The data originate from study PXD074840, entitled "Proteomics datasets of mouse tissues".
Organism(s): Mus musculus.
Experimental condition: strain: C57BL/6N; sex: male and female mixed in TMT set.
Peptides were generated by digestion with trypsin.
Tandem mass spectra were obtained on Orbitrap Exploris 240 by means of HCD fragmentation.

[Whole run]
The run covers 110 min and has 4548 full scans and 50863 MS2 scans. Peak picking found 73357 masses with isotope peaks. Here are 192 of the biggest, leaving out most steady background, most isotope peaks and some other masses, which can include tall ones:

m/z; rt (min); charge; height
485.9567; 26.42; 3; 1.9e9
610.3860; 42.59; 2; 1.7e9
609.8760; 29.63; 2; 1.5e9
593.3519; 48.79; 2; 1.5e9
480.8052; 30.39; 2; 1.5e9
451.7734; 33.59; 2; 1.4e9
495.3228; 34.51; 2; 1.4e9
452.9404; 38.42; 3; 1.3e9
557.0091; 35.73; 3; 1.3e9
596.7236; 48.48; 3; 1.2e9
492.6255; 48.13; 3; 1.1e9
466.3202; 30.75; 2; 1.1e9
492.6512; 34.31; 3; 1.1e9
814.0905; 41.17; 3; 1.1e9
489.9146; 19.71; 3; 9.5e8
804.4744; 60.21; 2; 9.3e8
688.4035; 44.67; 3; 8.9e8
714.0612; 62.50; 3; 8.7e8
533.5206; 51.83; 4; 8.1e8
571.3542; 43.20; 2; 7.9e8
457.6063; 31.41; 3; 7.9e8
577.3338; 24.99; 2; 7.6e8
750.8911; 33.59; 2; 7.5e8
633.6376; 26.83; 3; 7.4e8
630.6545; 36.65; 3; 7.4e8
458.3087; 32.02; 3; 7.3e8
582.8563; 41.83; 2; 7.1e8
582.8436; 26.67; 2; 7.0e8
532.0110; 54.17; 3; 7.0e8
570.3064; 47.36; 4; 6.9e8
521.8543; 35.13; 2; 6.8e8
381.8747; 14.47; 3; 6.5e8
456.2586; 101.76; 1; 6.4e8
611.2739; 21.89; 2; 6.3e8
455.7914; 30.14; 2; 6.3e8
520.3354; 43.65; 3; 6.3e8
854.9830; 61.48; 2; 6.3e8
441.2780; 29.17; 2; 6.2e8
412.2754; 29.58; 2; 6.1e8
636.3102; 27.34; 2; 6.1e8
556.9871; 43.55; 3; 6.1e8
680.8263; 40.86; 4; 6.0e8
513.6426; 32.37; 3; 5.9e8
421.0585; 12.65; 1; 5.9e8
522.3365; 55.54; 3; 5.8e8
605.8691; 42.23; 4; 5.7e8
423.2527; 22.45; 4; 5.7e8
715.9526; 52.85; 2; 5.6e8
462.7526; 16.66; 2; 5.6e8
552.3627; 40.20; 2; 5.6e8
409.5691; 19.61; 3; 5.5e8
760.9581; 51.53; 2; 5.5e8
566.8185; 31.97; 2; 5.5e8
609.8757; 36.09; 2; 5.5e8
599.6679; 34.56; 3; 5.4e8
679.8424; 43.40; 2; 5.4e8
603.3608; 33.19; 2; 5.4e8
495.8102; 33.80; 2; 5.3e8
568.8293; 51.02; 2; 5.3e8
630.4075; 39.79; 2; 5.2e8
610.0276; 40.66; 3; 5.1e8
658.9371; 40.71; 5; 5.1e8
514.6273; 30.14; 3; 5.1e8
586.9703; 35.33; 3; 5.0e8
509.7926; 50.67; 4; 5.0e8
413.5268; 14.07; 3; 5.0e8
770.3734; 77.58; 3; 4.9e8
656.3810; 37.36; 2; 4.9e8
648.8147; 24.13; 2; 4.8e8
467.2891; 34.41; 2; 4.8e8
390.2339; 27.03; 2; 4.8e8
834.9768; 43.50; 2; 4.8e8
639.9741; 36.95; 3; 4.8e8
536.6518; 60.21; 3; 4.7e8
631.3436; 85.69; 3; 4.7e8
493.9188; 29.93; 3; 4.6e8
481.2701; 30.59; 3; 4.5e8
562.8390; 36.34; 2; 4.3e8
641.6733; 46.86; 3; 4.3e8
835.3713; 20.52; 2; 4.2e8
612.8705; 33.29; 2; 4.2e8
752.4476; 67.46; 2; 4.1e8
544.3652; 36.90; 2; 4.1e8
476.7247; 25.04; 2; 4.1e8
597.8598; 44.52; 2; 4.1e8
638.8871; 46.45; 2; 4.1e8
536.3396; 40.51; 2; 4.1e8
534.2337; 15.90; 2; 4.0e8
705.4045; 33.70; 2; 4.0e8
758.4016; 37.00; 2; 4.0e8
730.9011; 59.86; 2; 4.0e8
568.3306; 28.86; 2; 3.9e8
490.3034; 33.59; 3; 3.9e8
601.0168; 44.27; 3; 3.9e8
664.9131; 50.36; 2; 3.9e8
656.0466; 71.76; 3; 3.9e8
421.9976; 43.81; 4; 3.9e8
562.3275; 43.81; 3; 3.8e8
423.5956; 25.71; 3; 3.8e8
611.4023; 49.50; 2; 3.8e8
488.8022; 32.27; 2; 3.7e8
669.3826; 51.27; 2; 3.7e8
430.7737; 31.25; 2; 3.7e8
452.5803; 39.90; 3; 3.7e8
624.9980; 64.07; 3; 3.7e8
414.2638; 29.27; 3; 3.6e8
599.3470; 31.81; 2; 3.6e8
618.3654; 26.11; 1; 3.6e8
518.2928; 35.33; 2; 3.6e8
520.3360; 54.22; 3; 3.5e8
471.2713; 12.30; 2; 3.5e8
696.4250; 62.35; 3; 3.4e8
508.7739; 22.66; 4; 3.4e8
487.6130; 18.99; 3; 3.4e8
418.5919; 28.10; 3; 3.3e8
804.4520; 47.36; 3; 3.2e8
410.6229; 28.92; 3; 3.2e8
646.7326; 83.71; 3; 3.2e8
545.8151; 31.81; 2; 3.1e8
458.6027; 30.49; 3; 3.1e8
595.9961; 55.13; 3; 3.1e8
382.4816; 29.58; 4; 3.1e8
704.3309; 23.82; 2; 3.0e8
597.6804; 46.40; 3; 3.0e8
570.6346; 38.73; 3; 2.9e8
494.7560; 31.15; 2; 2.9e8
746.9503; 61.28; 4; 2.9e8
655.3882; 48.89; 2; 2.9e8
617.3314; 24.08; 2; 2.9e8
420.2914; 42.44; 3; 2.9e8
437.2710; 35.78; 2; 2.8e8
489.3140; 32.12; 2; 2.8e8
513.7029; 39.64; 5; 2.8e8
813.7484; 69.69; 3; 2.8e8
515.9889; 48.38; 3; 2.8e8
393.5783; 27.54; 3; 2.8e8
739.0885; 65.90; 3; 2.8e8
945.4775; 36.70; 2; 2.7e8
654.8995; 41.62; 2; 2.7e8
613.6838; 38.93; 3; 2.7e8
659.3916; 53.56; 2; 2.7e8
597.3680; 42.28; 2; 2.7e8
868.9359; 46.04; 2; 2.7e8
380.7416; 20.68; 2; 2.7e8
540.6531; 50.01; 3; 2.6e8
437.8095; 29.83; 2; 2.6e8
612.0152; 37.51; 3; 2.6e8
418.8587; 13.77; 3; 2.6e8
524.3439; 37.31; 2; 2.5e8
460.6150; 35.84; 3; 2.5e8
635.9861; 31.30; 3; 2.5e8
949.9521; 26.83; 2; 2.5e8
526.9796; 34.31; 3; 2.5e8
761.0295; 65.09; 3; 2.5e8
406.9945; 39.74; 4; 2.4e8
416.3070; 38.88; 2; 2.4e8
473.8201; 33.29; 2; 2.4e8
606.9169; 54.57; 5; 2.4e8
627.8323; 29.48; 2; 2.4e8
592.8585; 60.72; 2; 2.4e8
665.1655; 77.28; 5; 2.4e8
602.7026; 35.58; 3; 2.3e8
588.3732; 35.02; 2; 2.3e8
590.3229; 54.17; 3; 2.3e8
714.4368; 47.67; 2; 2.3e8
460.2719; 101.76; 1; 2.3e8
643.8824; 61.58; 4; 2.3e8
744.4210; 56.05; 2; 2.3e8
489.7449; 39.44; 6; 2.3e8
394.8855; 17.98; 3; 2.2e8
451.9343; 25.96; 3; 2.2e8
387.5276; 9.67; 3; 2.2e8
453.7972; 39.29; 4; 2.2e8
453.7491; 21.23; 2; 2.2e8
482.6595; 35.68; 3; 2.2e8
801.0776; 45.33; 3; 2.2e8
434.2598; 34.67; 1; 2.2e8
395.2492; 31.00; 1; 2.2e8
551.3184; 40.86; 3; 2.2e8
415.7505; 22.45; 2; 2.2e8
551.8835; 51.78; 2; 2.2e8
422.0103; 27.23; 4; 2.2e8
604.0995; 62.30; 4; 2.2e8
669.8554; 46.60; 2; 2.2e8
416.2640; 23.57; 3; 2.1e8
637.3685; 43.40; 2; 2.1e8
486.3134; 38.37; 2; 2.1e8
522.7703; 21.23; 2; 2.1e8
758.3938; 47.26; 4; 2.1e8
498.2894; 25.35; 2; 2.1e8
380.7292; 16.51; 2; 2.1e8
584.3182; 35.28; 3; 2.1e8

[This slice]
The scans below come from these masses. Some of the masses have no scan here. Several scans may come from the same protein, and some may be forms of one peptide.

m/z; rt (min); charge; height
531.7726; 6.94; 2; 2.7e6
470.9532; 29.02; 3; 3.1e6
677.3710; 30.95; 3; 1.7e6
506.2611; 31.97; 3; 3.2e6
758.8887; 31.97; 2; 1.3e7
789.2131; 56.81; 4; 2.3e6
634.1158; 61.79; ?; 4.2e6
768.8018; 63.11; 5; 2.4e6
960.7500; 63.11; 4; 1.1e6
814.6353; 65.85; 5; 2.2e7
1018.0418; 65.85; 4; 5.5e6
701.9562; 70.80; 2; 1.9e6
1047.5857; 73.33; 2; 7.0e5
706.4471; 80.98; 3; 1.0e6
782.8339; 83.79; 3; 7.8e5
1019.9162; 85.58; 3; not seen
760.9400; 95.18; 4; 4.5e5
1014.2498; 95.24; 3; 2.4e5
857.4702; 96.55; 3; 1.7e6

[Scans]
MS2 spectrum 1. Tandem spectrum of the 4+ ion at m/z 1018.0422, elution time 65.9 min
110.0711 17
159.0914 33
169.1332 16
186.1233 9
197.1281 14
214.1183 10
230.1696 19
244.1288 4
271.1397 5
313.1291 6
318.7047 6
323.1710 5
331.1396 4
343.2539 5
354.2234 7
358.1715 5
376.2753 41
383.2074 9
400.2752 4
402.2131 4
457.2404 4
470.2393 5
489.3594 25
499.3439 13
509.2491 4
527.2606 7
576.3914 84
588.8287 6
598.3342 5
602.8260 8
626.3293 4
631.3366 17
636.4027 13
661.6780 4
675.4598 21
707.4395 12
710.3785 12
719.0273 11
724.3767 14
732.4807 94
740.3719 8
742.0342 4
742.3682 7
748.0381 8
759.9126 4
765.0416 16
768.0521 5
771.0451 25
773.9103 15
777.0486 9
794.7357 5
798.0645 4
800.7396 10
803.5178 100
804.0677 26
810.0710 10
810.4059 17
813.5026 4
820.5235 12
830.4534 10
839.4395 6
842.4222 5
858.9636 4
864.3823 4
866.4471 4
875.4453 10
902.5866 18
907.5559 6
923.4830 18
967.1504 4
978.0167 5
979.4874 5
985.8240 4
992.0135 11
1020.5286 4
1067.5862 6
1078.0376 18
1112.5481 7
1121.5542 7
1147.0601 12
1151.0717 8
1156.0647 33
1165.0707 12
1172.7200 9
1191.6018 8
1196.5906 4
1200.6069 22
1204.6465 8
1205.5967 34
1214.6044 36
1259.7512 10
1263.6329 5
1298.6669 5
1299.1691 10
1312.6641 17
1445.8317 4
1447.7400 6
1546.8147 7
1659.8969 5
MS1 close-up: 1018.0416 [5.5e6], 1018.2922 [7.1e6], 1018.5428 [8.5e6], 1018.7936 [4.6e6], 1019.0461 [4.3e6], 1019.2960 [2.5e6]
Sequence: (tmt)-LGVHALSC(cam)HGWVLGEHGDSSVPVWSGVNVAGVSLK(tmt)
Estimated confidence: 99%
Protein: L-lactate dehydrogenase A chain (Ldha, P06151)
Ions assigned: y6 (803.5178), y5 (732.4807), y3 (576.3914), y1 (376.2753), b21²⁺ (1214.6044), b21-H2O²⁺ (1205.5967), b20-H2O²⁺ (1156.0647), immonium W (159.0914), y2 (489.3594), y4 (675.4598), tag ion (230.1696), b15²⁺ (923.4830), y7 (902.5866), b18²⁺ (1078.0376), b10²⁺ (631.3366), b23²⁺ (1312.6641), immonium H (110.0711), b21³⁺ 13C (810.4059), int. VP-CO (169.1332), b12²⁺ (773.9103), b11²⁺ (724.3767), int. VP (197.1281), b3 (499.3439), b4 (636.4027), b6 (820.5235), b20²⁺ (1165.0707), b5 (707.4395), b18³⁺ (719.0273), b16²⁺ (992.0135), b21³⁺ (810.0710), int. VN (214.1183), b13²⁺ (830.4534), b23³⁺ (875.4453), y11 (1259.7512), b20³⁺ (777.0486), int. PVW (383.2074), y10 (1172.7200), int. VN-CO (186.1233), b19³⁺ (748.0381), b9 (1204.6465), b9²⁺ (602.8260), int. PVWSG (527.2606), b19-H2O²⁺ (1112.5481), b19²⁺ (1121.5542), b12 (1546.8147), b5²⁺ (354.2234), b4²⁺ (318.7047), b8 (1067.5862), b11 (1447.7400), b7 (907.5559), int. WSG-H2O (313.1291), b1 (343.2539), int. PVWS (470.2393), b13 (1659.8969), int. GVN (271.1397), b22³⁺ (842.4222), int. SGVN (358.1715), int. PVWSGV (626.3293), b14²⁺ (858.9636), b17²⁺ (1020.5286), b2 (400.2752), b16³⁺ (661.6780), int. SGV (244.1288), y12 (1445.8317), int. WSG (331.1396)

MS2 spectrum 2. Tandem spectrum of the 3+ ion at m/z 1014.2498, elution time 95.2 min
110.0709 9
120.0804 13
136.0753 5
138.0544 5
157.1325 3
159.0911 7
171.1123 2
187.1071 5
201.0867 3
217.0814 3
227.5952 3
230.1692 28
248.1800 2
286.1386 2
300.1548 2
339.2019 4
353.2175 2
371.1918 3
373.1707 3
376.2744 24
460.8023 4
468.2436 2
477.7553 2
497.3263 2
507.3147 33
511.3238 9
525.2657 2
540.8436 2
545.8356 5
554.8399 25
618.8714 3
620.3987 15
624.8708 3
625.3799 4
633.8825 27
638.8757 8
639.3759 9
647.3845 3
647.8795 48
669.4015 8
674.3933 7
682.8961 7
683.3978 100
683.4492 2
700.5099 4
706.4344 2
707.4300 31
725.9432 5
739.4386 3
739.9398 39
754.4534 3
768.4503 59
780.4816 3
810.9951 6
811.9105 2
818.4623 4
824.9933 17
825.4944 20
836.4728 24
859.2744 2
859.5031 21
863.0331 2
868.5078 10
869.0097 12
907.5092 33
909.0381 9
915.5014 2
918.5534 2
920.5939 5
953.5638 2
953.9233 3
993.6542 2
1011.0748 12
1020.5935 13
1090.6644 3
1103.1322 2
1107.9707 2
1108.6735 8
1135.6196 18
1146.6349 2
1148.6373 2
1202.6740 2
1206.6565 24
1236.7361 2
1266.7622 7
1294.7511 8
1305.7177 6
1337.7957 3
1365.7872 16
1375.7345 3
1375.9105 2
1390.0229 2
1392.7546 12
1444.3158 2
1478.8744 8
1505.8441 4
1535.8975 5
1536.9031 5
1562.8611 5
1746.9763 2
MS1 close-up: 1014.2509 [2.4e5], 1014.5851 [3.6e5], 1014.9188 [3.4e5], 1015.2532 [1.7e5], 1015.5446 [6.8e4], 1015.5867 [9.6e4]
Sequence: (tmt)-LK(tmt)GYTSWAIGLSVADLAESIMK(tmt)
Estimated confidence: 99%
Protein: L-lactate dehydrogenase A chain (Ldha, P06151)
Ions assigned: b8²⁺ (683.3978), b10²⁺ (768.4503), b7²⁺ (647.8795), b9²⁺ (739.9398), y6 (907.5092), y2 (507.3147), y4 (707.4300), tag ion (230.1692), b6²⁺ (554.8399), y1 (376.2744), y9 (1206.6565), y5 (836.4728), b12-H2O²⁺ (859.5031), b11²⁺ 13C (825.4944), y8 (1135.6196), b11²⁺ (824.9933), b8 (1365.7872), y3 (620.3987), y7 (1020.5935), b12²⁺ 13C (869.0097), b15²⁺ (1011.0748), y11 (1392.7546), b12²⁺ (868.5078), b5²⁺ (511.3238), b13-H2O²⁺ (909.0381), b7-H2O²⁺ 13C (639.3759), b7 (1294.7511), b7-H2O²⁺ (638.8757), b6 (1108.6735), b9 (1478.8744), immonium W (159.0911), b8-H2O²⁺ (674.3933), a7 (1266.7622), y10 (1305.7177), y13 (1562.8611), immonium Y (136.0753), b6-H2O²⁺ (545.8356), int. SV (187.1071), b4 (920.5939), b10 13C (1536.9031), b10 (1535.8975), y5-H2O (818.4623), b2 (700.5099), b4²⁺ (460.8023), y12 (1505.8441), int. ES (217.0814), int. AE (201.0867), b6-H2O (1090.6644), a8 (1337.7957), int. ADLA (371.1918), y11-NH3 (1375.7345), int. SVAD (373.1707), int. IG (171.1123), int. ADL (300.1548), int. VAD (286.1386), b14²⁺ (953.5638), y15 (1746.9763), b17²⁺ (1103.1322)

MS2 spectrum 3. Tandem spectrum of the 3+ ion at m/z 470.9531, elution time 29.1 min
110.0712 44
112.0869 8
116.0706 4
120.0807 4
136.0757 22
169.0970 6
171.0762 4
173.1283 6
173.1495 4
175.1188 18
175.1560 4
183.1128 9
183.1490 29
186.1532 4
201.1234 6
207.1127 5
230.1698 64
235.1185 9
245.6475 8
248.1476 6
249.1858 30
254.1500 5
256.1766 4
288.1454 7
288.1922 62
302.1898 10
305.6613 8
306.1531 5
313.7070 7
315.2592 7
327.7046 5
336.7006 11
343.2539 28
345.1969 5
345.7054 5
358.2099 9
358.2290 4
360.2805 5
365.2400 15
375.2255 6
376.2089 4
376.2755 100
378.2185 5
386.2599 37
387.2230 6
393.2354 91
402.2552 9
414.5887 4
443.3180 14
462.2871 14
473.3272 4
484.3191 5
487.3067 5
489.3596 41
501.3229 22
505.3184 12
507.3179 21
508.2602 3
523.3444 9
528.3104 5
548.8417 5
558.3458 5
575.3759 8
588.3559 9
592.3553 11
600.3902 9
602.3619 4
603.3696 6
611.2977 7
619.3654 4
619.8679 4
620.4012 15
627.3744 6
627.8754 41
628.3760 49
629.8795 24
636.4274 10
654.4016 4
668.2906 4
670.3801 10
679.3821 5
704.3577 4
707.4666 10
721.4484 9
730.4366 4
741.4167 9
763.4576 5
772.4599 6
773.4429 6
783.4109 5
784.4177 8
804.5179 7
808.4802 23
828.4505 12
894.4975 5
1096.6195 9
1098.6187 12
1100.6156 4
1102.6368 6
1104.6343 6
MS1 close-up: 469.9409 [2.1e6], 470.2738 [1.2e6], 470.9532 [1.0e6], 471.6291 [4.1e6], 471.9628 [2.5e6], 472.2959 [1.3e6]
Sequence: RVHPISTMIK(tmt)
Estimated confidence: 99%
Protein: L-lactate dehydrogenase A chain (Ldha, P06151)
Ions assigned: y1 (376.2755), b3 (393.2354), tag ion (230.1698), y9²⁺ 13C (628.3760), immonium H (110.0712), y2 (489.3596), y9²⁺ (627.8754), y5 (808.4802), y3 (620.4012), a3 (365.2400), b6-H2O²⁺ (336.7006), b5²⁺ (302.1898), y4 (721.4484), b4²⁺ (245.6475), immonium R-NH3 (112.0869), a5 (575.3759), b7-H2O²⁺ (387.2230), b7-H2O (773.4429), b5 (603.3696), b3-H2O (375.2255), b6²⁺ (345.7054), b2 (256.1766), b3-NH3 (376.2089), b2-NH3²⁺ (120.0807), y9-NH3²⁺ 13C (619.8679), y9-NH3²⁺ (619.3654)

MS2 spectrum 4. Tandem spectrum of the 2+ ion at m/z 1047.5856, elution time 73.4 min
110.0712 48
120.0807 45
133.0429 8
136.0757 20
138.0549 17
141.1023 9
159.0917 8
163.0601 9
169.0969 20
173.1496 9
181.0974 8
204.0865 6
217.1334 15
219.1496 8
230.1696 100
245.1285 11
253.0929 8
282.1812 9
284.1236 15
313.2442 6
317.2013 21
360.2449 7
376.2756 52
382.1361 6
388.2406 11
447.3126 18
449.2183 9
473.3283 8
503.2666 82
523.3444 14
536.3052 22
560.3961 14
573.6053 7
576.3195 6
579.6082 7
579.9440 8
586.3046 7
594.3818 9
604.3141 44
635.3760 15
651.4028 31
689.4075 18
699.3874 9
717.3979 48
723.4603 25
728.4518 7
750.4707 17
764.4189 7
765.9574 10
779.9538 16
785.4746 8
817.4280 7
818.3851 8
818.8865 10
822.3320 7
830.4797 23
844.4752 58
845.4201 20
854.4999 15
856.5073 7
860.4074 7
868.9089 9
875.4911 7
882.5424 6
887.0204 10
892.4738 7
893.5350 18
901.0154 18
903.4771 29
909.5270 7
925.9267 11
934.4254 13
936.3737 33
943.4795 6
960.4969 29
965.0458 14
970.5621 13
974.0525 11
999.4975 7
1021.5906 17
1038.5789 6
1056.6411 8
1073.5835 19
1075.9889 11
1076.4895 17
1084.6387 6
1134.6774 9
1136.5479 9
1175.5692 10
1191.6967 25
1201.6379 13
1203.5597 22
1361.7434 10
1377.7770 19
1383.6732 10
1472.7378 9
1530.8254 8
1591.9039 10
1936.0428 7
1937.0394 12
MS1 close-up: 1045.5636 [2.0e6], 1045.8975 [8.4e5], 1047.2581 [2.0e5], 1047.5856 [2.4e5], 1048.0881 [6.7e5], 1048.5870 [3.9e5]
Sequence: (tmt)-SADTLWGIQK(tmt)ELQF
Estimated confidence: 99%
Protein: L-lactate dehydrogenase A chain (Ldha, P06151)
Ions assigned: tag ion (230.1696), b3 (503.2666), b11²⁺ (844.4752), b5 (717.3979), immonium F (120.0807), b4 (604.3141), b6 (903.4771), b7 (960.4969), y8 (1191.6967), b1 (317.2013), b8 (1073.5835), y9 (1377.7770), a5 (689.4075), b12²⁺ (901.0154), y5 (893.5350), y6 (1021.5906), b10²⁺ (779.9538), b13²⁺ (965.0458), b9 (1201.6379), b2 (388.2406), y11 (1591.9039), b5-H2O (699.3874), y7 (1134.6774), immonium W (159.0917), b4-H2O (586.3046), a2 (360.2449), int. IQK(tmt)E (728.4518), p-H2O²⁺ (1038.5789), a4 (576.3195)

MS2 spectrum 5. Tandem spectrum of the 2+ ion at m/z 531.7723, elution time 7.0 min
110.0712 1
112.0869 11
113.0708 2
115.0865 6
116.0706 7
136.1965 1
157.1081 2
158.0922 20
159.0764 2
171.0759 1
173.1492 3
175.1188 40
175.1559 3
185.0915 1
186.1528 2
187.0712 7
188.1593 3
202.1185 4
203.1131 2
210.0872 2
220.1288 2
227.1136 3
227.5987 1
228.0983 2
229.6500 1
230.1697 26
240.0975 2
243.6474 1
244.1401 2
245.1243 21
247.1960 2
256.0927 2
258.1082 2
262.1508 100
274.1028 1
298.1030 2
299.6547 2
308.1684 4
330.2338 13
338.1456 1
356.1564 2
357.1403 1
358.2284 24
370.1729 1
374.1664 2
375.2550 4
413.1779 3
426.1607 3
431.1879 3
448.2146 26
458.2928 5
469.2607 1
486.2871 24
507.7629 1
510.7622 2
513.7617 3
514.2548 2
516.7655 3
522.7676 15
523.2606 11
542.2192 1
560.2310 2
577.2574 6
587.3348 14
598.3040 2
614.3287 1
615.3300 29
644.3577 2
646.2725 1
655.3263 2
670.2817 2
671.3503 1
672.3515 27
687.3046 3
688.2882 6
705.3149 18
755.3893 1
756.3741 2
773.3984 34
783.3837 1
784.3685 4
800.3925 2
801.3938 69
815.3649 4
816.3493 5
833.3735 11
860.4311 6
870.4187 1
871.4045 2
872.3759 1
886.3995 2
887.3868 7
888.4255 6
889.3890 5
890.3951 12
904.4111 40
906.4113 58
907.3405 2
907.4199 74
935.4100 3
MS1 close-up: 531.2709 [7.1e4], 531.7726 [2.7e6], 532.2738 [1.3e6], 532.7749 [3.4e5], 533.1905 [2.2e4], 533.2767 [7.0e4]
Sequence: (tmt)-QQEGESR
Estimated confidence: 99%
Protein: L-lactate dehydrogenase A chain (Ldha, P06151) (or a close relative)
Ions assigned: y2 (262.1508), b5 (801.3938), y1 (175.1188), a5 (773.3984), b3 (615.3300), b4 (672.3515), tag ion (230.1697), y4 (448.2146), b2 (486.2871), b1 (358.2284), y2-NH3 (245.1243), y1-NH3 (158.0922), y6 (705.3149), p-H2O²⁺ (522.7676), a3 (587.3348), a1 (330.2338), p-NH3²⁺ (523.2606), immonium R-NH3 (112.0869), int. EG (187.0712), b6 (888.4255), y6-NH3 (688.2882), y5 (577.2574), a6 (860.4311), a2 (458.2928), b5-NH3 (784.3685), y6-H2O (687.3046), y4-NH3 (431.1879), b4-NH3 (655.3263), y2-H2O (244.1401), int. QE-H2O (240.0975), b3-NH3 (598.3040), y1-H2O (157.1081), a4 (644.3577), int. QE (258.1082), y3-NH3 (374.1664), y5-NH3 (560.2310), int. GES-H2O (256.0927), int. EG-CO (159.0764), b6-NH3 (871.4045), b6-H2O (870.4187), b2-NH3 (469.2607), b5-H2O (783.3837), int. GES (274.1028)

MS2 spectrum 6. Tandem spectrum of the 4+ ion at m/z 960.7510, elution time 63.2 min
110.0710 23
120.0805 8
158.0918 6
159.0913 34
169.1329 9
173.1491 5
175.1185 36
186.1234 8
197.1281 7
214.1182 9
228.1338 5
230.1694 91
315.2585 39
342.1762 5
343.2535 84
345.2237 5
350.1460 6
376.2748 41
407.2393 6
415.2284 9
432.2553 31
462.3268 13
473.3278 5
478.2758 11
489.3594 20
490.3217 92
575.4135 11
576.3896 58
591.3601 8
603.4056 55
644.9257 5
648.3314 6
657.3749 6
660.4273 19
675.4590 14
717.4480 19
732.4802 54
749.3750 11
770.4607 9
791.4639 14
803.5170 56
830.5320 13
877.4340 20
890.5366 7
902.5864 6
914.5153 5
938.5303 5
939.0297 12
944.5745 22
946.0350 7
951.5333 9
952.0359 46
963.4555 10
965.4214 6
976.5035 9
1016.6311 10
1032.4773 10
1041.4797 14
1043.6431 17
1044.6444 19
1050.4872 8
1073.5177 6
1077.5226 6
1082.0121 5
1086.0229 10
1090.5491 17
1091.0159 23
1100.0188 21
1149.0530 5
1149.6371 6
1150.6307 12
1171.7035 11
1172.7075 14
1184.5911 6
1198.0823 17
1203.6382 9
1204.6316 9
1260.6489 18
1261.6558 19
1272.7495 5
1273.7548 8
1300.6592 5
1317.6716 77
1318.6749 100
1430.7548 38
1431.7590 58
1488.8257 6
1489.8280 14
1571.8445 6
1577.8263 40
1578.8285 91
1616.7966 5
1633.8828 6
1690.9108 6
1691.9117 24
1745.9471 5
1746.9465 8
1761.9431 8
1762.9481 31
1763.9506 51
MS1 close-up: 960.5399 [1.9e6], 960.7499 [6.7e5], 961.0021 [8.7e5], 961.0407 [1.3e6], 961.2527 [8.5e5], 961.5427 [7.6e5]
Relative to scan 1, this peptide measures about 229.16 Da lighter. Shared peaks include scan 1's y1, y2, y3, y4, y5, y6, y7 and y10. Shifted by that mass, divided by the ion's charge: that scan's b4 to 407.2393, b5 to 478.2758, b6 to 591.3601, b16²⁺ to 877.4340, b18²⁺ to 963.4555.
Sequence: LGVHALSC(cam)HGWVLGEHGDSSVPVWSGVNVAGVSLK(tmt)
Estimated confidence: 99%
Protein: L-lactate dehydrogenase A chain (Ldha, P06151)
Ions assigned: tag ion (230.1694), y3 (576.3896), y6 (803.5170), y5 (732.4802), y1 (376.2748), immonium W (159.0913), b21-H2O²⁺ (1091.0159), immonium H (110.0710), b21²⁺ (1100.0188), y2 (489.3594), b16²⁺ (877.4340), b23²⁺ (1198.0823), b20-H2O²⁺ (1041.4797), y4 (675.4590), y10 (1172.7075), b5 (478.2758), y8 (1016.6311), b18²⁺ (963.4555), b6 (591.3601), b20²⁺ (1050.4872), y7 (902.5864), b4 (407.2393), int. VAG (228.1338), b15 (1616.7966), int. NVAG (342.1762)

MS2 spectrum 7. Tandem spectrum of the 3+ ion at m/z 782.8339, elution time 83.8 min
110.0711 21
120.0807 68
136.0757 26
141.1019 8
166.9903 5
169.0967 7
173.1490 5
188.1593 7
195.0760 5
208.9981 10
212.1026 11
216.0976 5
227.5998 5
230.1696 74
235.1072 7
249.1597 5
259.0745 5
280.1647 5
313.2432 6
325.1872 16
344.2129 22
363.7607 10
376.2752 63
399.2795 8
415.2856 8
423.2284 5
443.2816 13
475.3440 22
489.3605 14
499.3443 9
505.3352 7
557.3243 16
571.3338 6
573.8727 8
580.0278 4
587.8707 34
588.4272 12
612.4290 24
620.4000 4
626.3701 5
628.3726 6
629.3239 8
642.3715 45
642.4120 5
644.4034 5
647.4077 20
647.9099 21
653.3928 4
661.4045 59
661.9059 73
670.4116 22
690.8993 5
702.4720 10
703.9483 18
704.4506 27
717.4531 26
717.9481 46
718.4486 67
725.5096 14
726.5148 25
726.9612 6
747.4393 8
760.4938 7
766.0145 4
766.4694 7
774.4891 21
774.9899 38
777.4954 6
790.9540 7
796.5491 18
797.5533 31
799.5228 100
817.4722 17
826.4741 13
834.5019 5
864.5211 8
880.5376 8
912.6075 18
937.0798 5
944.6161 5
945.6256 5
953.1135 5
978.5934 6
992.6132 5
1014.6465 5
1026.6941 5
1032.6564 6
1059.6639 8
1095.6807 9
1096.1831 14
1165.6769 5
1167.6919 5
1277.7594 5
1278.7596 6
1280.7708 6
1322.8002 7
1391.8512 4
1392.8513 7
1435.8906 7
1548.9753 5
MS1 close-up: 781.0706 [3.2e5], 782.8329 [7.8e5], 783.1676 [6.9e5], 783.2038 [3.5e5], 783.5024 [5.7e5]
Sequence: (tmt)-NVNIFK(tmt)FIIPNIVK(tmt)
Estimated confidence: 99%
Protein: L-lactate dehydrogenase A chain (Ldha, P06151)
Ions assigned: y5 (799.5228), tag ion (230.1696), b7²⁺ 13C (661.9059), immonium F (120.0807), b8²⁺ 13C (718.4486), y1 (376.2752), b7²⁺ (661.4045), b8²⁺ (717.9481), b9²⁺ 13C (774.9899), b6²⁺ (587.8707), b4 (670.4116), y2 (475.3440), b1 (344.2129), b9²⁺ (774.4891), y6 (912.6075), b5 (817.4722), b3 (557.3243), int. IPN (325.1872), b2 (443.2816), y3 (588.4272), y4 (702.4720), a2 (415.2856), a4 (642.4120)

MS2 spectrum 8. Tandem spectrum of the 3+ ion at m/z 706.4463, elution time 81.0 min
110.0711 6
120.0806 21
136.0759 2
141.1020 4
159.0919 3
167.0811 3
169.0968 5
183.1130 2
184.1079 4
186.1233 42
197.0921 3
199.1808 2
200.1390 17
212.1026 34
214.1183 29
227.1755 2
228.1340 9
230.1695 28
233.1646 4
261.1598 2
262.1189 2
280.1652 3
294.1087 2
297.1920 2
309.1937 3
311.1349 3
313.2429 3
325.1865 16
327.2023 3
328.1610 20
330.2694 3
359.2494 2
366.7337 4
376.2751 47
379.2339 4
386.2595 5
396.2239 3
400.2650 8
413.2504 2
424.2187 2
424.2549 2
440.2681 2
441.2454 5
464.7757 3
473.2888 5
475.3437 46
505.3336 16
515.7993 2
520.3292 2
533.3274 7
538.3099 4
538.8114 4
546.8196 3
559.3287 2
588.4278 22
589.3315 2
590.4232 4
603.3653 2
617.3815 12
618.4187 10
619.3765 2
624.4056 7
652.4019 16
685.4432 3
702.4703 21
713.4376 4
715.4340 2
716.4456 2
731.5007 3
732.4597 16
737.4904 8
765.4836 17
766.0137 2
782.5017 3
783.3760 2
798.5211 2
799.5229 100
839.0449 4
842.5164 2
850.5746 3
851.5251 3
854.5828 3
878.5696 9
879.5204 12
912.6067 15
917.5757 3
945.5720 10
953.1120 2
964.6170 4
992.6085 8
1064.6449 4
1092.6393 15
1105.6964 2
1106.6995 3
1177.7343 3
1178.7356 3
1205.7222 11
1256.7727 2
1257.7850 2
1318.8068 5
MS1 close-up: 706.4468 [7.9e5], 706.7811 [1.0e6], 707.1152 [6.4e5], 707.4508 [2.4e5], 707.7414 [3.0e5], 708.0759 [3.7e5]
Relative to scan 7, the neutral mass is about 229.16 Da lighter. Shared peaks include scan 7's y1, y2, y3, y4, y5 and y6. Moved by the same mass, divided by the ion's charge: that scan's b2 to 214.1183, b3 to 328.1610, b4 to 441.2454, b6²⁺ to 473.2888, b7²⁺ to 546.8196.
Sequence: NVNIFK(tmt)FIIPNIVK(tmt)
Estimated confidence: 99%
Protein: L-lactate dehydrogenase A chain (Ldha, P06151)
Ions assigned: y5 (799.5229), y1 (376.2751), y2 (475.3437), a2 (186.1233), int. PN (212.1026), b2 (214.1183), tag ion (230.1695), y3 (588.4278), y4 (702.4703), immonium F (120.0806), b3 (328.1610), int. NI-CO (200.1390), int. IFK(tmt)F (765.4836), int. FK(tmt)F (652.4019), int. IPN (325.1865), int. NIFK(tmt) (732.4597), int. FK(tmt) (505.3336), b7 (1092.6393), y6 (912.6067), b8 (1205.7222), b6 (945.5720), int. IFK(tmt) (618.4187), int. NI (228.1340), y5²⁺ (400.2650), b4 (441.2454), b9 (1318.8068), b6²⁺ (473.2888), b7-NH3²⁺ 13C (538.8114), int. IF-CO (233.1646), a7 (1064.6449), b7-NH3²⁺ (538.3099), y10²⁺ (839.0449), int. PN-CO (184.1079), int. K(tmt)FII (731.5007), b7²⁺ (546.8196), b3-NH3 (311.1349), b6-NH3²⁺ (464.7757), a8 13C (1178.7356), a8 (1177.7343), int. VNI (327.2023), y4-NH3 (685.4432), y5-NH3 (782.5017), a6 (917.5757), b2-NH3 (197.0921), int. IF (261.1598), a4 (413.2504), int. II-CO (199.1808), int. PNIV (424.2549), y1-NH3 (359.2494), int. II (227.1755), b4-NH3 (424.2187), b8²⁺ (603.3653)

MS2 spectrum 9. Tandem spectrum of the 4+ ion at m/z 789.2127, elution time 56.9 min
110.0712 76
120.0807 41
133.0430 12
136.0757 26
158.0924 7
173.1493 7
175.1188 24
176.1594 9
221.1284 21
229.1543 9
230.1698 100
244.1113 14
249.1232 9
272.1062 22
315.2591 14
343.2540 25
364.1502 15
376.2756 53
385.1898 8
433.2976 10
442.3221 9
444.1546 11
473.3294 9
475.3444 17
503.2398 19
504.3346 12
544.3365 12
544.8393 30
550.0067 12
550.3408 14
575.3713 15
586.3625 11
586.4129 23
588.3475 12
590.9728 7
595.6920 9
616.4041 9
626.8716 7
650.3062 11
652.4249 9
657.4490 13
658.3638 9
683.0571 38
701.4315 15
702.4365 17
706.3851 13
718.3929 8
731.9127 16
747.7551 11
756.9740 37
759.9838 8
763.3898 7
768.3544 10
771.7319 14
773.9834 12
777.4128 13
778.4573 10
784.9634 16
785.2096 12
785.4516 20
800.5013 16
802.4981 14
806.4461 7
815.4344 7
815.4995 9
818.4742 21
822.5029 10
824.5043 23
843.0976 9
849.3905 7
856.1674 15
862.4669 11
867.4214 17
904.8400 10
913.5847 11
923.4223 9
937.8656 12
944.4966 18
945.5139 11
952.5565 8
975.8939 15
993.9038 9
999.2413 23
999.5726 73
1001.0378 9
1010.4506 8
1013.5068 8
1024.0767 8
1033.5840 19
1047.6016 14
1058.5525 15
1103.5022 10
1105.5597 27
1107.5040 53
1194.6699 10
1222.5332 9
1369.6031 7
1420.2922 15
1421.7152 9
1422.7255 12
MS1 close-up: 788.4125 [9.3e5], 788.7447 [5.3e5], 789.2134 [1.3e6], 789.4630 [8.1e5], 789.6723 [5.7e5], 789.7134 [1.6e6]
Sequence: (tmt)-IVSSK(tmt)DYC(cam)VTANSK(tmt)LVIITAGAR
Estimated confidence: 99%
Protein: L-lactate dehydrogenase A chain (Ldha, P06151)
Ions assigned: tag ion (230.1698), b6²⁺ (544.8393), immonium Y (136.0757), b1 (343.2540), y1 (175.1188), b16³⁺ (818.4742), b15³⁺ (785.4516), y17²⁺ (1033.5840), p-NH3⁴⁺ (784.9634), y8 (800.5013), b17³⁺ (856.1674), y7 (701.4315), a1 (315.2591), int. SK(tmt)LV (657.4490), b8²⁺ (706.3851), p-NH3⁴⁺ 13C (785.2096), immonium C(cam) (133.0430), y22³⁺ (937.8656), y6 (588.3475), b14³⁺ (747.7551), y9 (913.5847), y21³⁺ (904.8400), y14²⁺ (822.5029), b2 (442.3221), b22³⁺ (993.9038), b10²⁺ (806.4461), y1-NH3 (158.0924)

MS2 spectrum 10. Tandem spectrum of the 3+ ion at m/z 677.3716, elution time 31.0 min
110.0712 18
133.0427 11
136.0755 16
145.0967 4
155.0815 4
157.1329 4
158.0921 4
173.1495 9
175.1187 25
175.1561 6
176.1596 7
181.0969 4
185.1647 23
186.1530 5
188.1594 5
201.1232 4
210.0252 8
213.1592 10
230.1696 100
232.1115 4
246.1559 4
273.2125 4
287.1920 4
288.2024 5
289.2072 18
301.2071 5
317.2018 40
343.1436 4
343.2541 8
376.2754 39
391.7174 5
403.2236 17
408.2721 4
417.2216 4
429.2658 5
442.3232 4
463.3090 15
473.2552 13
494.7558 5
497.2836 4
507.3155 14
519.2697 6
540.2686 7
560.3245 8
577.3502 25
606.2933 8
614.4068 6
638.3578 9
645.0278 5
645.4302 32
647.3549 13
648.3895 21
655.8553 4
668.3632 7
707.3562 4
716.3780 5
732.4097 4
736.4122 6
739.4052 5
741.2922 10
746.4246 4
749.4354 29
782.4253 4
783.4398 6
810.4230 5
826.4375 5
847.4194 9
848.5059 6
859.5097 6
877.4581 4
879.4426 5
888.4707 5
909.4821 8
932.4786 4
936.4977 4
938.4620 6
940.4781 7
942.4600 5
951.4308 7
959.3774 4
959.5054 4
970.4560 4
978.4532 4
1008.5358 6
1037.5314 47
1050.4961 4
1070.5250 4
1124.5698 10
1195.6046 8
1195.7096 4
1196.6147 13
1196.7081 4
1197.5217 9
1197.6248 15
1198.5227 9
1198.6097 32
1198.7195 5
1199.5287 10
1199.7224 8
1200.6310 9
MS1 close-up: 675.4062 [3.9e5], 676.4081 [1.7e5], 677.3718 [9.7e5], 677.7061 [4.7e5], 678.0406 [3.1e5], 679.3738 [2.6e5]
Sequence: IVSSK(tmt)DYC(cam)VTANSK(tmt)
Estimated confidence: 99%
Protein: L-lactate dehydrogenase A chain (Ldha, P06151)
Ions assigned: tag ion (230.1696), y1 (376.2754), y5 (749.4354), y3 (577.3502), a2 (185.1647), y4 (648.3895), immonium Y (136.0755), y2 (463.3090), int. SSK(tmt)D (647.3549), immonium C(cam) (133.0427), b2 (213.1592), y3-NH3 (560.3245), y12²⁺ (909.4821), y7 (1008.5358), y6 (848.5059), b6 (859.5097), y5-NH3 (732.4097)

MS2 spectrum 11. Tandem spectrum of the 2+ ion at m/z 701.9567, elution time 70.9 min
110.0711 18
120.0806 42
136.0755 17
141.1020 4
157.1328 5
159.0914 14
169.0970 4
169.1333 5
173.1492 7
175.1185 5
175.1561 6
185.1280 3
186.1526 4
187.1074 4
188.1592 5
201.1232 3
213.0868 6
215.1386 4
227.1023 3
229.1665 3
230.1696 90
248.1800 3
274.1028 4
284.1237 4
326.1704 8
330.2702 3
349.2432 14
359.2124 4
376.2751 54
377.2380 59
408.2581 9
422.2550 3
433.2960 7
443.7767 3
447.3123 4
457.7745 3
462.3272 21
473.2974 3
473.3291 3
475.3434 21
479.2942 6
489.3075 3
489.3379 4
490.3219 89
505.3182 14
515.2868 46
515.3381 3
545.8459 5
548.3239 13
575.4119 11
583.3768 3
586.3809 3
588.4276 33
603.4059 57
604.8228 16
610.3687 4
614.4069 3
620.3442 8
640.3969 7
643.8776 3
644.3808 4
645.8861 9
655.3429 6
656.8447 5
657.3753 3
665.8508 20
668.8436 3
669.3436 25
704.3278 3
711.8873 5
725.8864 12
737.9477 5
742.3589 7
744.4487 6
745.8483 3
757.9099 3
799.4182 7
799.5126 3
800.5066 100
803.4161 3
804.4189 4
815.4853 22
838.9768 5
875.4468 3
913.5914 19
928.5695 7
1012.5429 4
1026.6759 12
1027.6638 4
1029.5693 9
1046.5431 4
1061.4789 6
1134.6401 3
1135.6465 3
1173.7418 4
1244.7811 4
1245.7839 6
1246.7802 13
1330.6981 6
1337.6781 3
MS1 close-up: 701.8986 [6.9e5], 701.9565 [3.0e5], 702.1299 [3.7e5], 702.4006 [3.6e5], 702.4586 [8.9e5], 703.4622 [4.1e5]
Sequence: (tmt)-FIIPDIVK(tmt)
Estimated confidence: 99%
Protein: L-lactate dehydrogenase A chain (Ldha, P06151) (or a close relative)
Ions assigned: y5 (800.5066), tag ion (230.1696), b2 (490.3219), b1 (377.2380), b3 (603.4059), y1 (376.2751), immonium F (120.0806), y3 (588.4276), b5 (815.4853), a2 (462.3272), y2 (475.3434), y6 (913.5914), a1 (349.2432), y7 (1026.6759), a3 (575.4119), int. IPD (326.1704), b6 (928.5695), int. PD (213.0868)

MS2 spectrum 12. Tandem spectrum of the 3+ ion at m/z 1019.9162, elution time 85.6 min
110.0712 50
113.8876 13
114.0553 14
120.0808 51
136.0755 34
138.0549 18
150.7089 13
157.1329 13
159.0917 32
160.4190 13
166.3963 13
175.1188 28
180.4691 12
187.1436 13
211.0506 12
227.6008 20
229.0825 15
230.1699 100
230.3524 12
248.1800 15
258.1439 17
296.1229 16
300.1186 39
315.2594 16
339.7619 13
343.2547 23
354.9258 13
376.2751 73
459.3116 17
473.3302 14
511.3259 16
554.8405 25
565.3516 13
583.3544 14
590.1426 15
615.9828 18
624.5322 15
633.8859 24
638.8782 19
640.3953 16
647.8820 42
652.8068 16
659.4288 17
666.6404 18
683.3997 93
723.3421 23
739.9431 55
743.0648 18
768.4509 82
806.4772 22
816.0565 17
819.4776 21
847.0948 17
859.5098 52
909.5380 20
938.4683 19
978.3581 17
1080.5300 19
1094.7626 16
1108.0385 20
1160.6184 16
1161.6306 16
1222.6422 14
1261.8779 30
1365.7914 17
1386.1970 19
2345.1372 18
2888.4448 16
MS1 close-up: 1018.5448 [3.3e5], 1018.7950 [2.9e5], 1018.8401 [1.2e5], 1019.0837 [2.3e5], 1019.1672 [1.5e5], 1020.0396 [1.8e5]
Sequence: (tmt)-LK(tmt)GYTSWAIGLSVADLAESIM(ox)K(tmt) via the M+1 peak
Estimated confidence: 90%
Protein: L-lactate dehydrogenase A chain (Ldha, P06151)
Ions assigned: tag ion (230.1699), b8²⁺ (683.3997), b10²⁺ (768.4509), y1 (376.2751), b9²⁺ (739.9431), b12-H2O²⁺ (859.5098), b7²⁺ (647.8820), immonium Y (136.0755), immonium W (159.0917), b6²⁺ (554.8405), b1 (343.2547), b13-NH3²⁺ (909.5380), b7-H2O²⁺ (638.8782), int. GLS (258.1439), y4-CH4SO (659.4288), y2-CH4SO (459.3116), b8 (1365.7914), a1 (315.2594), b5²⁺ (511.3259), y9 (1222.6422)

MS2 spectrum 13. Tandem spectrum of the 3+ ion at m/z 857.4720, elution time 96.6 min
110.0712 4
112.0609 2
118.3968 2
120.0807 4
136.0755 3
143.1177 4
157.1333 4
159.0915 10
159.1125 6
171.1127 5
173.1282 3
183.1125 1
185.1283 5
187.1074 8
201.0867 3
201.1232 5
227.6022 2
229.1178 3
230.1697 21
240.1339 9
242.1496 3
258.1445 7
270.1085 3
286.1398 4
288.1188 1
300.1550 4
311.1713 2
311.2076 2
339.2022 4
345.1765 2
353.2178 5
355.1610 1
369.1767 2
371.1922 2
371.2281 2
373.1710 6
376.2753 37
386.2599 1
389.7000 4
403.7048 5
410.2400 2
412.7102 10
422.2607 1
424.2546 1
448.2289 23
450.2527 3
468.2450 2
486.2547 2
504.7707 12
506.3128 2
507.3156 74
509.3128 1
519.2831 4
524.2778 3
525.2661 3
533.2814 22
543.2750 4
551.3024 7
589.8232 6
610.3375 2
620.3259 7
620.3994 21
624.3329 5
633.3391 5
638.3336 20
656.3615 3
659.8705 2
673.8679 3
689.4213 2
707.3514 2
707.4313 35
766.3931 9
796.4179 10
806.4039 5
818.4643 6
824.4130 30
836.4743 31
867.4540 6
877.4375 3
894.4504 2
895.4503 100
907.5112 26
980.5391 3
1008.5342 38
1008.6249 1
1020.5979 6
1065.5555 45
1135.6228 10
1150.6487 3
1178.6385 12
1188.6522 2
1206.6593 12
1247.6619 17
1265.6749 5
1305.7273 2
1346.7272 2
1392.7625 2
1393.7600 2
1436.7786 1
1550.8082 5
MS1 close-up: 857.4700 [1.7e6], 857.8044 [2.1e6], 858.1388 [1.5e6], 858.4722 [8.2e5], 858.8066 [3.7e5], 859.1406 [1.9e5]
Compared with scan 2, this peptide measures about 470.33 Da lighter. Recurring here: scan 2's y4, y5, y6, y7, y8, y9, y10 and y11. Moved by the same mass: that scan's b4 to 450.2527 (b2 here), b6 to 638.3336 (b4 here), b7 to 824.4130 (b5 here), b8 to 895.4503 (b6 here), b9 to 1008.5342 (b7 here).
Sequence: (tmt)-GYTSWAIGLSVADLAESIMK(tmt)
Estimated confidence: 99%
Protein: L-lactate dehydrogenase A chain (Ldha, P06151)
Ions assigned: b6 (895.4503), y2 (507.3156), b8 (1065.5555), b7 (1008.5342), y1 (376.2753), y4 (707.4313), y5 (836.4743), b5 (824.4130), y6 (907.5112), y3 (620.3994), tag ion (230.1697), b4 (638.3336), b10-H2O (1247.6619), b9 (1178.6385), y9 (1206.6593), immonium W (159.0915), a5 (796.4179), y8 (1135.6228), int. GLS-H2O (240.1339), int. SV (187.1074), b3 (551.3024), int. GLS (258.1445), b4-H2O (620.3259), a6 (867.4540), int. SVAD (373.1710), y5-H2O (818.4643), y7 (1020.5979), int. SV-CO (159.1125), b5-H2O (806.4039), int. IG (171.1127), b13 (1550.8082), int. LS (201.1232), b10 (1265.6749), int. AI (185.1283), int. ADL (300.1550), int. IG-CO (143.1177), int. AI-CO (157.1333), int. VAD (286.1398), int. AE (201.0867), a7 (980.5391), a9 (1150.6487), int. DL (229.1178), int. AES-H2O (270.1085), b6-H2O (877.4375), immonium Y (136.0755), b2 (450.2527), int. LS-CO (173.1282), int. AIG (242.1496), y10 (1305.7273), b11-H2O (1346.7272), int. IGLS (371.2281), y4-H2O (689.4213), y11 13C (1393.7600), a4 (610.3375), int. ADLA (371.1922), y11 (1392.7625), y9-H2O (1188.6522), int. AES (288.1188), int. LS-H2O (183.1125), a2 (422.2607)

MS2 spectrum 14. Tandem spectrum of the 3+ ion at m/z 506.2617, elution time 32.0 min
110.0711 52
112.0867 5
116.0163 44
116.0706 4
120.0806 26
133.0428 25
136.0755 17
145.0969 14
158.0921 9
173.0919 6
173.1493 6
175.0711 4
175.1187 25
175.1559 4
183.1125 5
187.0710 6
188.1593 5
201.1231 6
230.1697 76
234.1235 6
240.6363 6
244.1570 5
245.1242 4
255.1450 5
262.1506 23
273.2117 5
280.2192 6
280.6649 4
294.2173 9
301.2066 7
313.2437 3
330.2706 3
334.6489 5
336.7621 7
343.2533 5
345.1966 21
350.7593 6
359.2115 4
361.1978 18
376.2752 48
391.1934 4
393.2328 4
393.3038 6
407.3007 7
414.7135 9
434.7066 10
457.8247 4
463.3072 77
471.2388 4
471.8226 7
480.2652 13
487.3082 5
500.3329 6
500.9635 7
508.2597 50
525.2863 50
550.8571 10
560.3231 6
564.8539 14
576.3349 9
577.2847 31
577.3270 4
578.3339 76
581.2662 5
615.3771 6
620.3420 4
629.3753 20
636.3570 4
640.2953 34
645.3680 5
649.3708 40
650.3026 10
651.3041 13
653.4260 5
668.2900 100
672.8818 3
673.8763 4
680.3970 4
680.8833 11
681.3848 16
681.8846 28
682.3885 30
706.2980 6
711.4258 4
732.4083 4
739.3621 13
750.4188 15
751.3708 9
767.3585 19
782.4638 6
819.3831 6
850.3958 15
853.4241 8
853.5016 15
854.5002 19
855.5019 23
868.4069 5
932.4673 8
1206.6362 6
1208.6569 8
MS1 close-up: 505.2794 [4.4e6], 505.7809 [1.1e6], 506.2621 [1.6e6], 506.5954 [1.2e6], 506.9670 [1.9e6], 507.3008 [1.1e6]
Sequence: (tmt)-DYC(cam)VTAN(deam)SK(tmt)
Estimated confidence: 99%
Protein: L-lactate dehydrogenase A chain (Ldha, P06151)
Ions assigned: b3 (668.2900), y2 (463.3072), y3 (578.3339), tag ion (230.1697), b2 (508.2597), y1 (376.2752), y4 (649.3708), a3 (640.2953), immonium C(cam) (133.0428), b1 (345.1966), b4 (767.3585), immonium Y (136.0755), y5 (750.4188), b5-H2O (850.3958), a4 (739.3621), a2 (480.2652), y3-H2O (560.3231), b5 (868.4069), y5-H2O (732.4083), y3-H2O²⁺ (280.6649)

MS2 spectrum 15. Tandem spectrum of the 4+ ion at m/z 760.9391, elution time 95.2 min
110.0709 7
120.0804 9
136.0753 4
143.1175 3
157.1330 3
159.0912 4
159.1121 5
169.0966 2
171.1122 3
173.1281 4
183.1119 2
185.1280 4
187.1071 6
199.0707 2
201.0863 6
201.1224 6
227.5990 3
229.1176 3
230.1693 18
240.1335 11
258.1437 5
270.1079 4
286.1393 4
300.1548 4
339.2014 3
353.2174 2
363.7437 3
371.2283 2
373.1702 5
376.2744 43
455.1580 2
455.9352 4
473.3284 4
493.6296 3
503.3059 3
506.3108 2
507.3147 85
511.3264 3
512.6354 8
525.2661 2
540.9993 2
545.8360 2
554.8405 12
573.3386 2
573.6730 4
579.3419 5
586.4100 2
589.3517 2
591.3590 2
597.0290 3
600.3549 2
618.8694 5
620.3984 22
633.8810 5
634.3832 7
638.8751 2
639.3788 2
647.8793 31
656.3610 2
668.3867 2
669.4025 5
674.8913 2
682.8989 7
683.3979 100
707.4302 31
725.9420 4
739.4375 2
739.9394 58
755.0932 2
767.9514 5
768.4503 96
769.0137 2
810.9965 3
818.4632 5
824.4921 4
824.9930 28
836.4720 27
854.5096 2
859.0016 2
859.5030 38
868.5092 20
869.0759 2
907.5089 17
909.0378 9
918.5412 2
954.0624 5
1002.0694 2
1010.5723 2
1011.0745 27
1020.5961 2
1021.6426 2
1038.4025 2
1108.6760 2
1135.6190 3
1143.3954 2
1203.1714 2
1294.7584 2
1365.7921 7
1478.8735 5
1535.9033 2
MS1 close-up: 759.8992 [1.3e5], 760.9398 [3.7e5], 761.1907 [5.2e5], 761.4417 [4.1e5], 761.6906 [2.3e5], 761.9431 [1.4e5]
The same neutral mass as scan 2, at another charge and at about the same time. Shared peaks include that scan's y1, y2, y3, y4, y5, y6, y7 and y8.
Sequence: (tmt)-LK(tmt)GYTSWAIGLSVADLAESIMK(tmt)
Estimated confidence: 99%
Protein: L-lactate dehydrogenase A chain (Ldha, P06151)
Ions assigned: b8²⁺ (683.3979), b10²⁺ (768.4503), y2 (507.3147), b9²⁺ (739.9394), y1 (376.2744), b12-H2O²⁺ (859.5030), b7²⁺ (647.8793), y4 (707.4302), b11²⁺ (824.9930), y5 (836.4720), b15²⁺ (1011.0745), y3 (620.3984), b12²⁺ (868.5092), tag ion (230.1693), y6 (907.5089), b6²⁺ (554.8405), int. GLS-H2O (240.1335), b13-H2O²⁺ (909.0378), b8 (1365.7921), int. AE (201.0863), int. LS (201.1224), int. SV (187.1071), y5-H2O (818.4632), int. SV-CO (159.1121), int. GLS (258.1437), int. SVAD (373.1702), b9 (1478.8735), int. AI (185.1280), int. VAD (286.1393), int. ADL (300.1548), immonium Y (136.0753), immonium W (159.0912), int. LS-CO (173.1281), int. IG (171.1122), int. DL (229.1176), b5²⁺ (511.3264), int. IG-CO (143.1175), y8 (1135.6190), int. AI-CO (157.1330), b7-H2O²⁺ 13C (639.3788), b6 (1108.6760), b5 (1021.6426), b7 (1294.7584), b15-H2O²⁺ (1002.0694), b10 (1535.9033), b6-H2O²⁺ (545.8360), b7-H2O²⁺ (638.8751), int. LS-H2O (183.1119), int. SV-H2O (169.0966), y7 (1020.5961), b8-NH3²⁺ (674.8913), int. IGLS (371.2283)

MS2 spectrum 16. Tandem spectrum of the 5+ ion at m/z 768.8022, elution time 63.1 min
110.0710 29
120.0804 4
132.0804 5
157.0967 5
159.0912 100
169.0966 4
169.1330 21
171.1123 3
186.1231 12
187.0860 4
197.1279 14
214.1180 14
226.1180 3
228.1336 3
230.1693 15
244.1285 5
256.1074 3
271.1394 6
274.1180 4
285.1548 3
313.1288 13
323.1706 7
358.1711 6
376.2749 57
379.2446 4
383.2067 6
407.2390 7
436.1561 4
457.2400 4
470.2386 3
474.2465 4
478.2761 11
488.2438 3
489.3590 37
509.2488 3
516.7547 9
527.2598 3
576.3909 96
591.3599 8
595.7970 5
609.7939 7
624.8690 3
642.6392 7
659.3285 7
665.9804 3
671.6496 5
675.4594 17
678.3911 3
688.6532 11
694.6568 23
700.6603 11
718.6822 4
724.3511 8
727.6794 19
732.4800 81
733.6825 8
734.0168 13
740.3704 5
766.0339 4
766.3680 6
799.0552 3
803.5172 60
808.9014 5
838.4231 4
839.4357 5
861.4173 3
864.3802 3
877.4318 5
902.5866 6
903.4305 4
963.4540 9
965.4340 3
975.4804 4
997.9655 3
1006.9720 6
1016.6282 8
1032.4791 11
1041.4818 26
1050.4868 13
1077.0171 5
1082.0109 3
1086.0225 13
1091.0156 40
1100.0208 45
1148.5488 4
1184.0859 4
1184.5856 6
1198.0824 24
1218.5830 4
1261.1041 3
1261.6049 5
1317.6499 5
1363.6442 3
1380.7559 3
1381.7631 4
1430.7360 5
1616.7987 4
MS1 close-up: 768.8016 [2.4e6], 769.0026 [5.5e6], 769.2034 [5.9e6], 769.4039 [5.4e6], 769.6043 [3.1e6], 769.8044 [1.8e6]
Same neutral mass as scan 6, at another charge and at about the same time. The peaks in common include that scan's y1, y2, y3, y4, y5, y6, y7 and y8.
Sequence: LGVHALSC(cam)HGWVLGEHGDSSVPVWSGVNVAGVSLK(tmt)
Estimated confidence: 99%
Protein: L-lactate dehydrogenase A chain (Ldha, P06151)
Ions assigned: immonium W (159.0912), y3 (576.3909), y5 (732.4800), y6 (803.5172), y1 (376.2749), b21²⁺ (1100.0208), b21-H2O²⁺ (1091.0156), y2 (489.3590), immonium H (110.0710), b20-H2O²⁺ (1041.4818), b23²⁺ (1198.0824), int. VP-CO (169.1330), y4 (675.4594), tag ion (230.1693), int. VN (214.1180), int. VP (197.1279), b20²⁺ (1050.4868), b21³⁺ 13C (734.0168), int. VN-CO (186.1231), b20³⁺ (700.6603), b5 (478.2761), b18²⁺ (963.4540), b10²⁺ (516.7547), y8 (1016.6282), b6 (591.3599), b21³⁺ (733.6825), b12²⁺ (659.3285), b11²⁺ (609.7939), b18³⁺ (642.6392), b4 (407.2390), b19²⁺ (1006.9720), int. PVW (383.2067), int. GVN (271.1394), y7 (902.5866), int. SGVN (358.1711), b22³⁺ 13C (766.3680), int. GV (157.0967), b19³⁺ (671.6496), b12 (1317.6499), int. SGV (244.1285), b16²⁺ (877.4318), b15²⁺ (808.9014), b13 (1430.7360), b8 (838.4231), a4 (379.2446), b9 (975.4804), b15 (1616.7987), b22²⁺ (1148.5488), b11 (1218.5830), b22³⁺ (766.0339), int. WS (274.1180), int. VAG (228.1336), int. WS-H2O (256.1074), int. PVWSG (527.2598), b9²⁺ (488.2438), b7 (678.3911), int. NVA (285.1548), b19-H2O²⁺ (997.9655), b2 (171.1123), b23³⁺ (799.0552), int. PVWS (470.2386), int. SGV-H2O (226.1180)

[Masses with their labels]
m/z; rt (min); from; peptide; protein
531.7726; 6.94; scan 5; (tmt)-QQEGESR; Ldha (or a close relative)
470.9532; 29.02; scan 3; RVHPISTMIK(tmt); Ldha
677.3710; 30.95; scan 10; IVSSK(tmt)DYC(cam)VTANSK(tmt); Ldha
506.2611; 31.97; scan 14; (tmt)-DYC(cam)VTAN(deam)SK(tmt); Ldha
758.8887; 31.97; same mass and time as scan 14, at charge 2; (tmt)-DYC(cam)VTAN(deam)SK(tmt); Ldha
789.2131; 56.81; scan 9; (tmt)-IVSSK(tmt)DYC(cam)VTANSK(tmt)LVIITAGAR; Ldha
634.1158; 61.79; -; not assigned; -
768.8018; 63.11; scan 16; LGVHALSC(cam)HGWVLGEHGDSSVPVWSGVNVAGVSLK(tmt); Ldha
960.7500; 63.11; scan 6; LGVHALSC(cam)HGWVLGEHGDSSVPVWSGVNVAGVSLK(tmt); Ldha
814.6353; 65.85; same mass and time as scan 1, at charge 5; (tmt)-LGVHALSC(cam)HGWVLGEHGDSSVPVWSGVNVAGVSLK(tmt); Ldha
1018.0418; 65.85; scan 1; (tmt)-LGVHALSC(cam)HGWVLGEHGDSSVPVWSGVNVAGVSLK(tmt); Ldha
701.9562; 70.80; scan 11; (tmt)-FIIPDIVK(tmt); Ldha (or a close relative)
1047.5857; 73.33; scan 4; (tmt)-SADTLWGIQK(tmt)ELQF; Ldha
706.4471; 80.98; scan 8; NVNIFK(tmt)FIIPNIVK(tmt); Ldha
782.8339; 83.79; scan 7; (tmt)-NVNIFK(tmt)FIIPNIVK(tmt); Ldha
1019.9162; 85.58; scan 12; (tmt)-LK(tmt)GYTSWAIGLSVADLAESIM(ox)K(tmt) via the M+1 peak; Ldha
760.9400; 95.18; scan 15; (tmt)-LK(tmt)GYTSWAIGLSVADLAESIMK(tmt); Ldha
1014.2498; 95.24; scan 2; (tmt)-LK(tmt)GYTSWAIGLSVADLAESIMK(tmt); Ldha
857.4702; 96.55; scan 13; (tmt)-GYTSWAIGLSVADLAESIMK(tmt); Ldha

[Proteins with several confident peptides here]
- Scans 1, 2, 3, 4, 5, 6, 7, 8, 9, 10, 11, 12, 13, 14, 15 and 16: 11 peptides of L-lactate dehydrogenase A chain (Ldha, P06151). These scans cover residues 77-106, 113-126, 178-212, 244-265, 269-278 and 319-332 of its 332 residues. 2 of the peptides could also come from a close relative.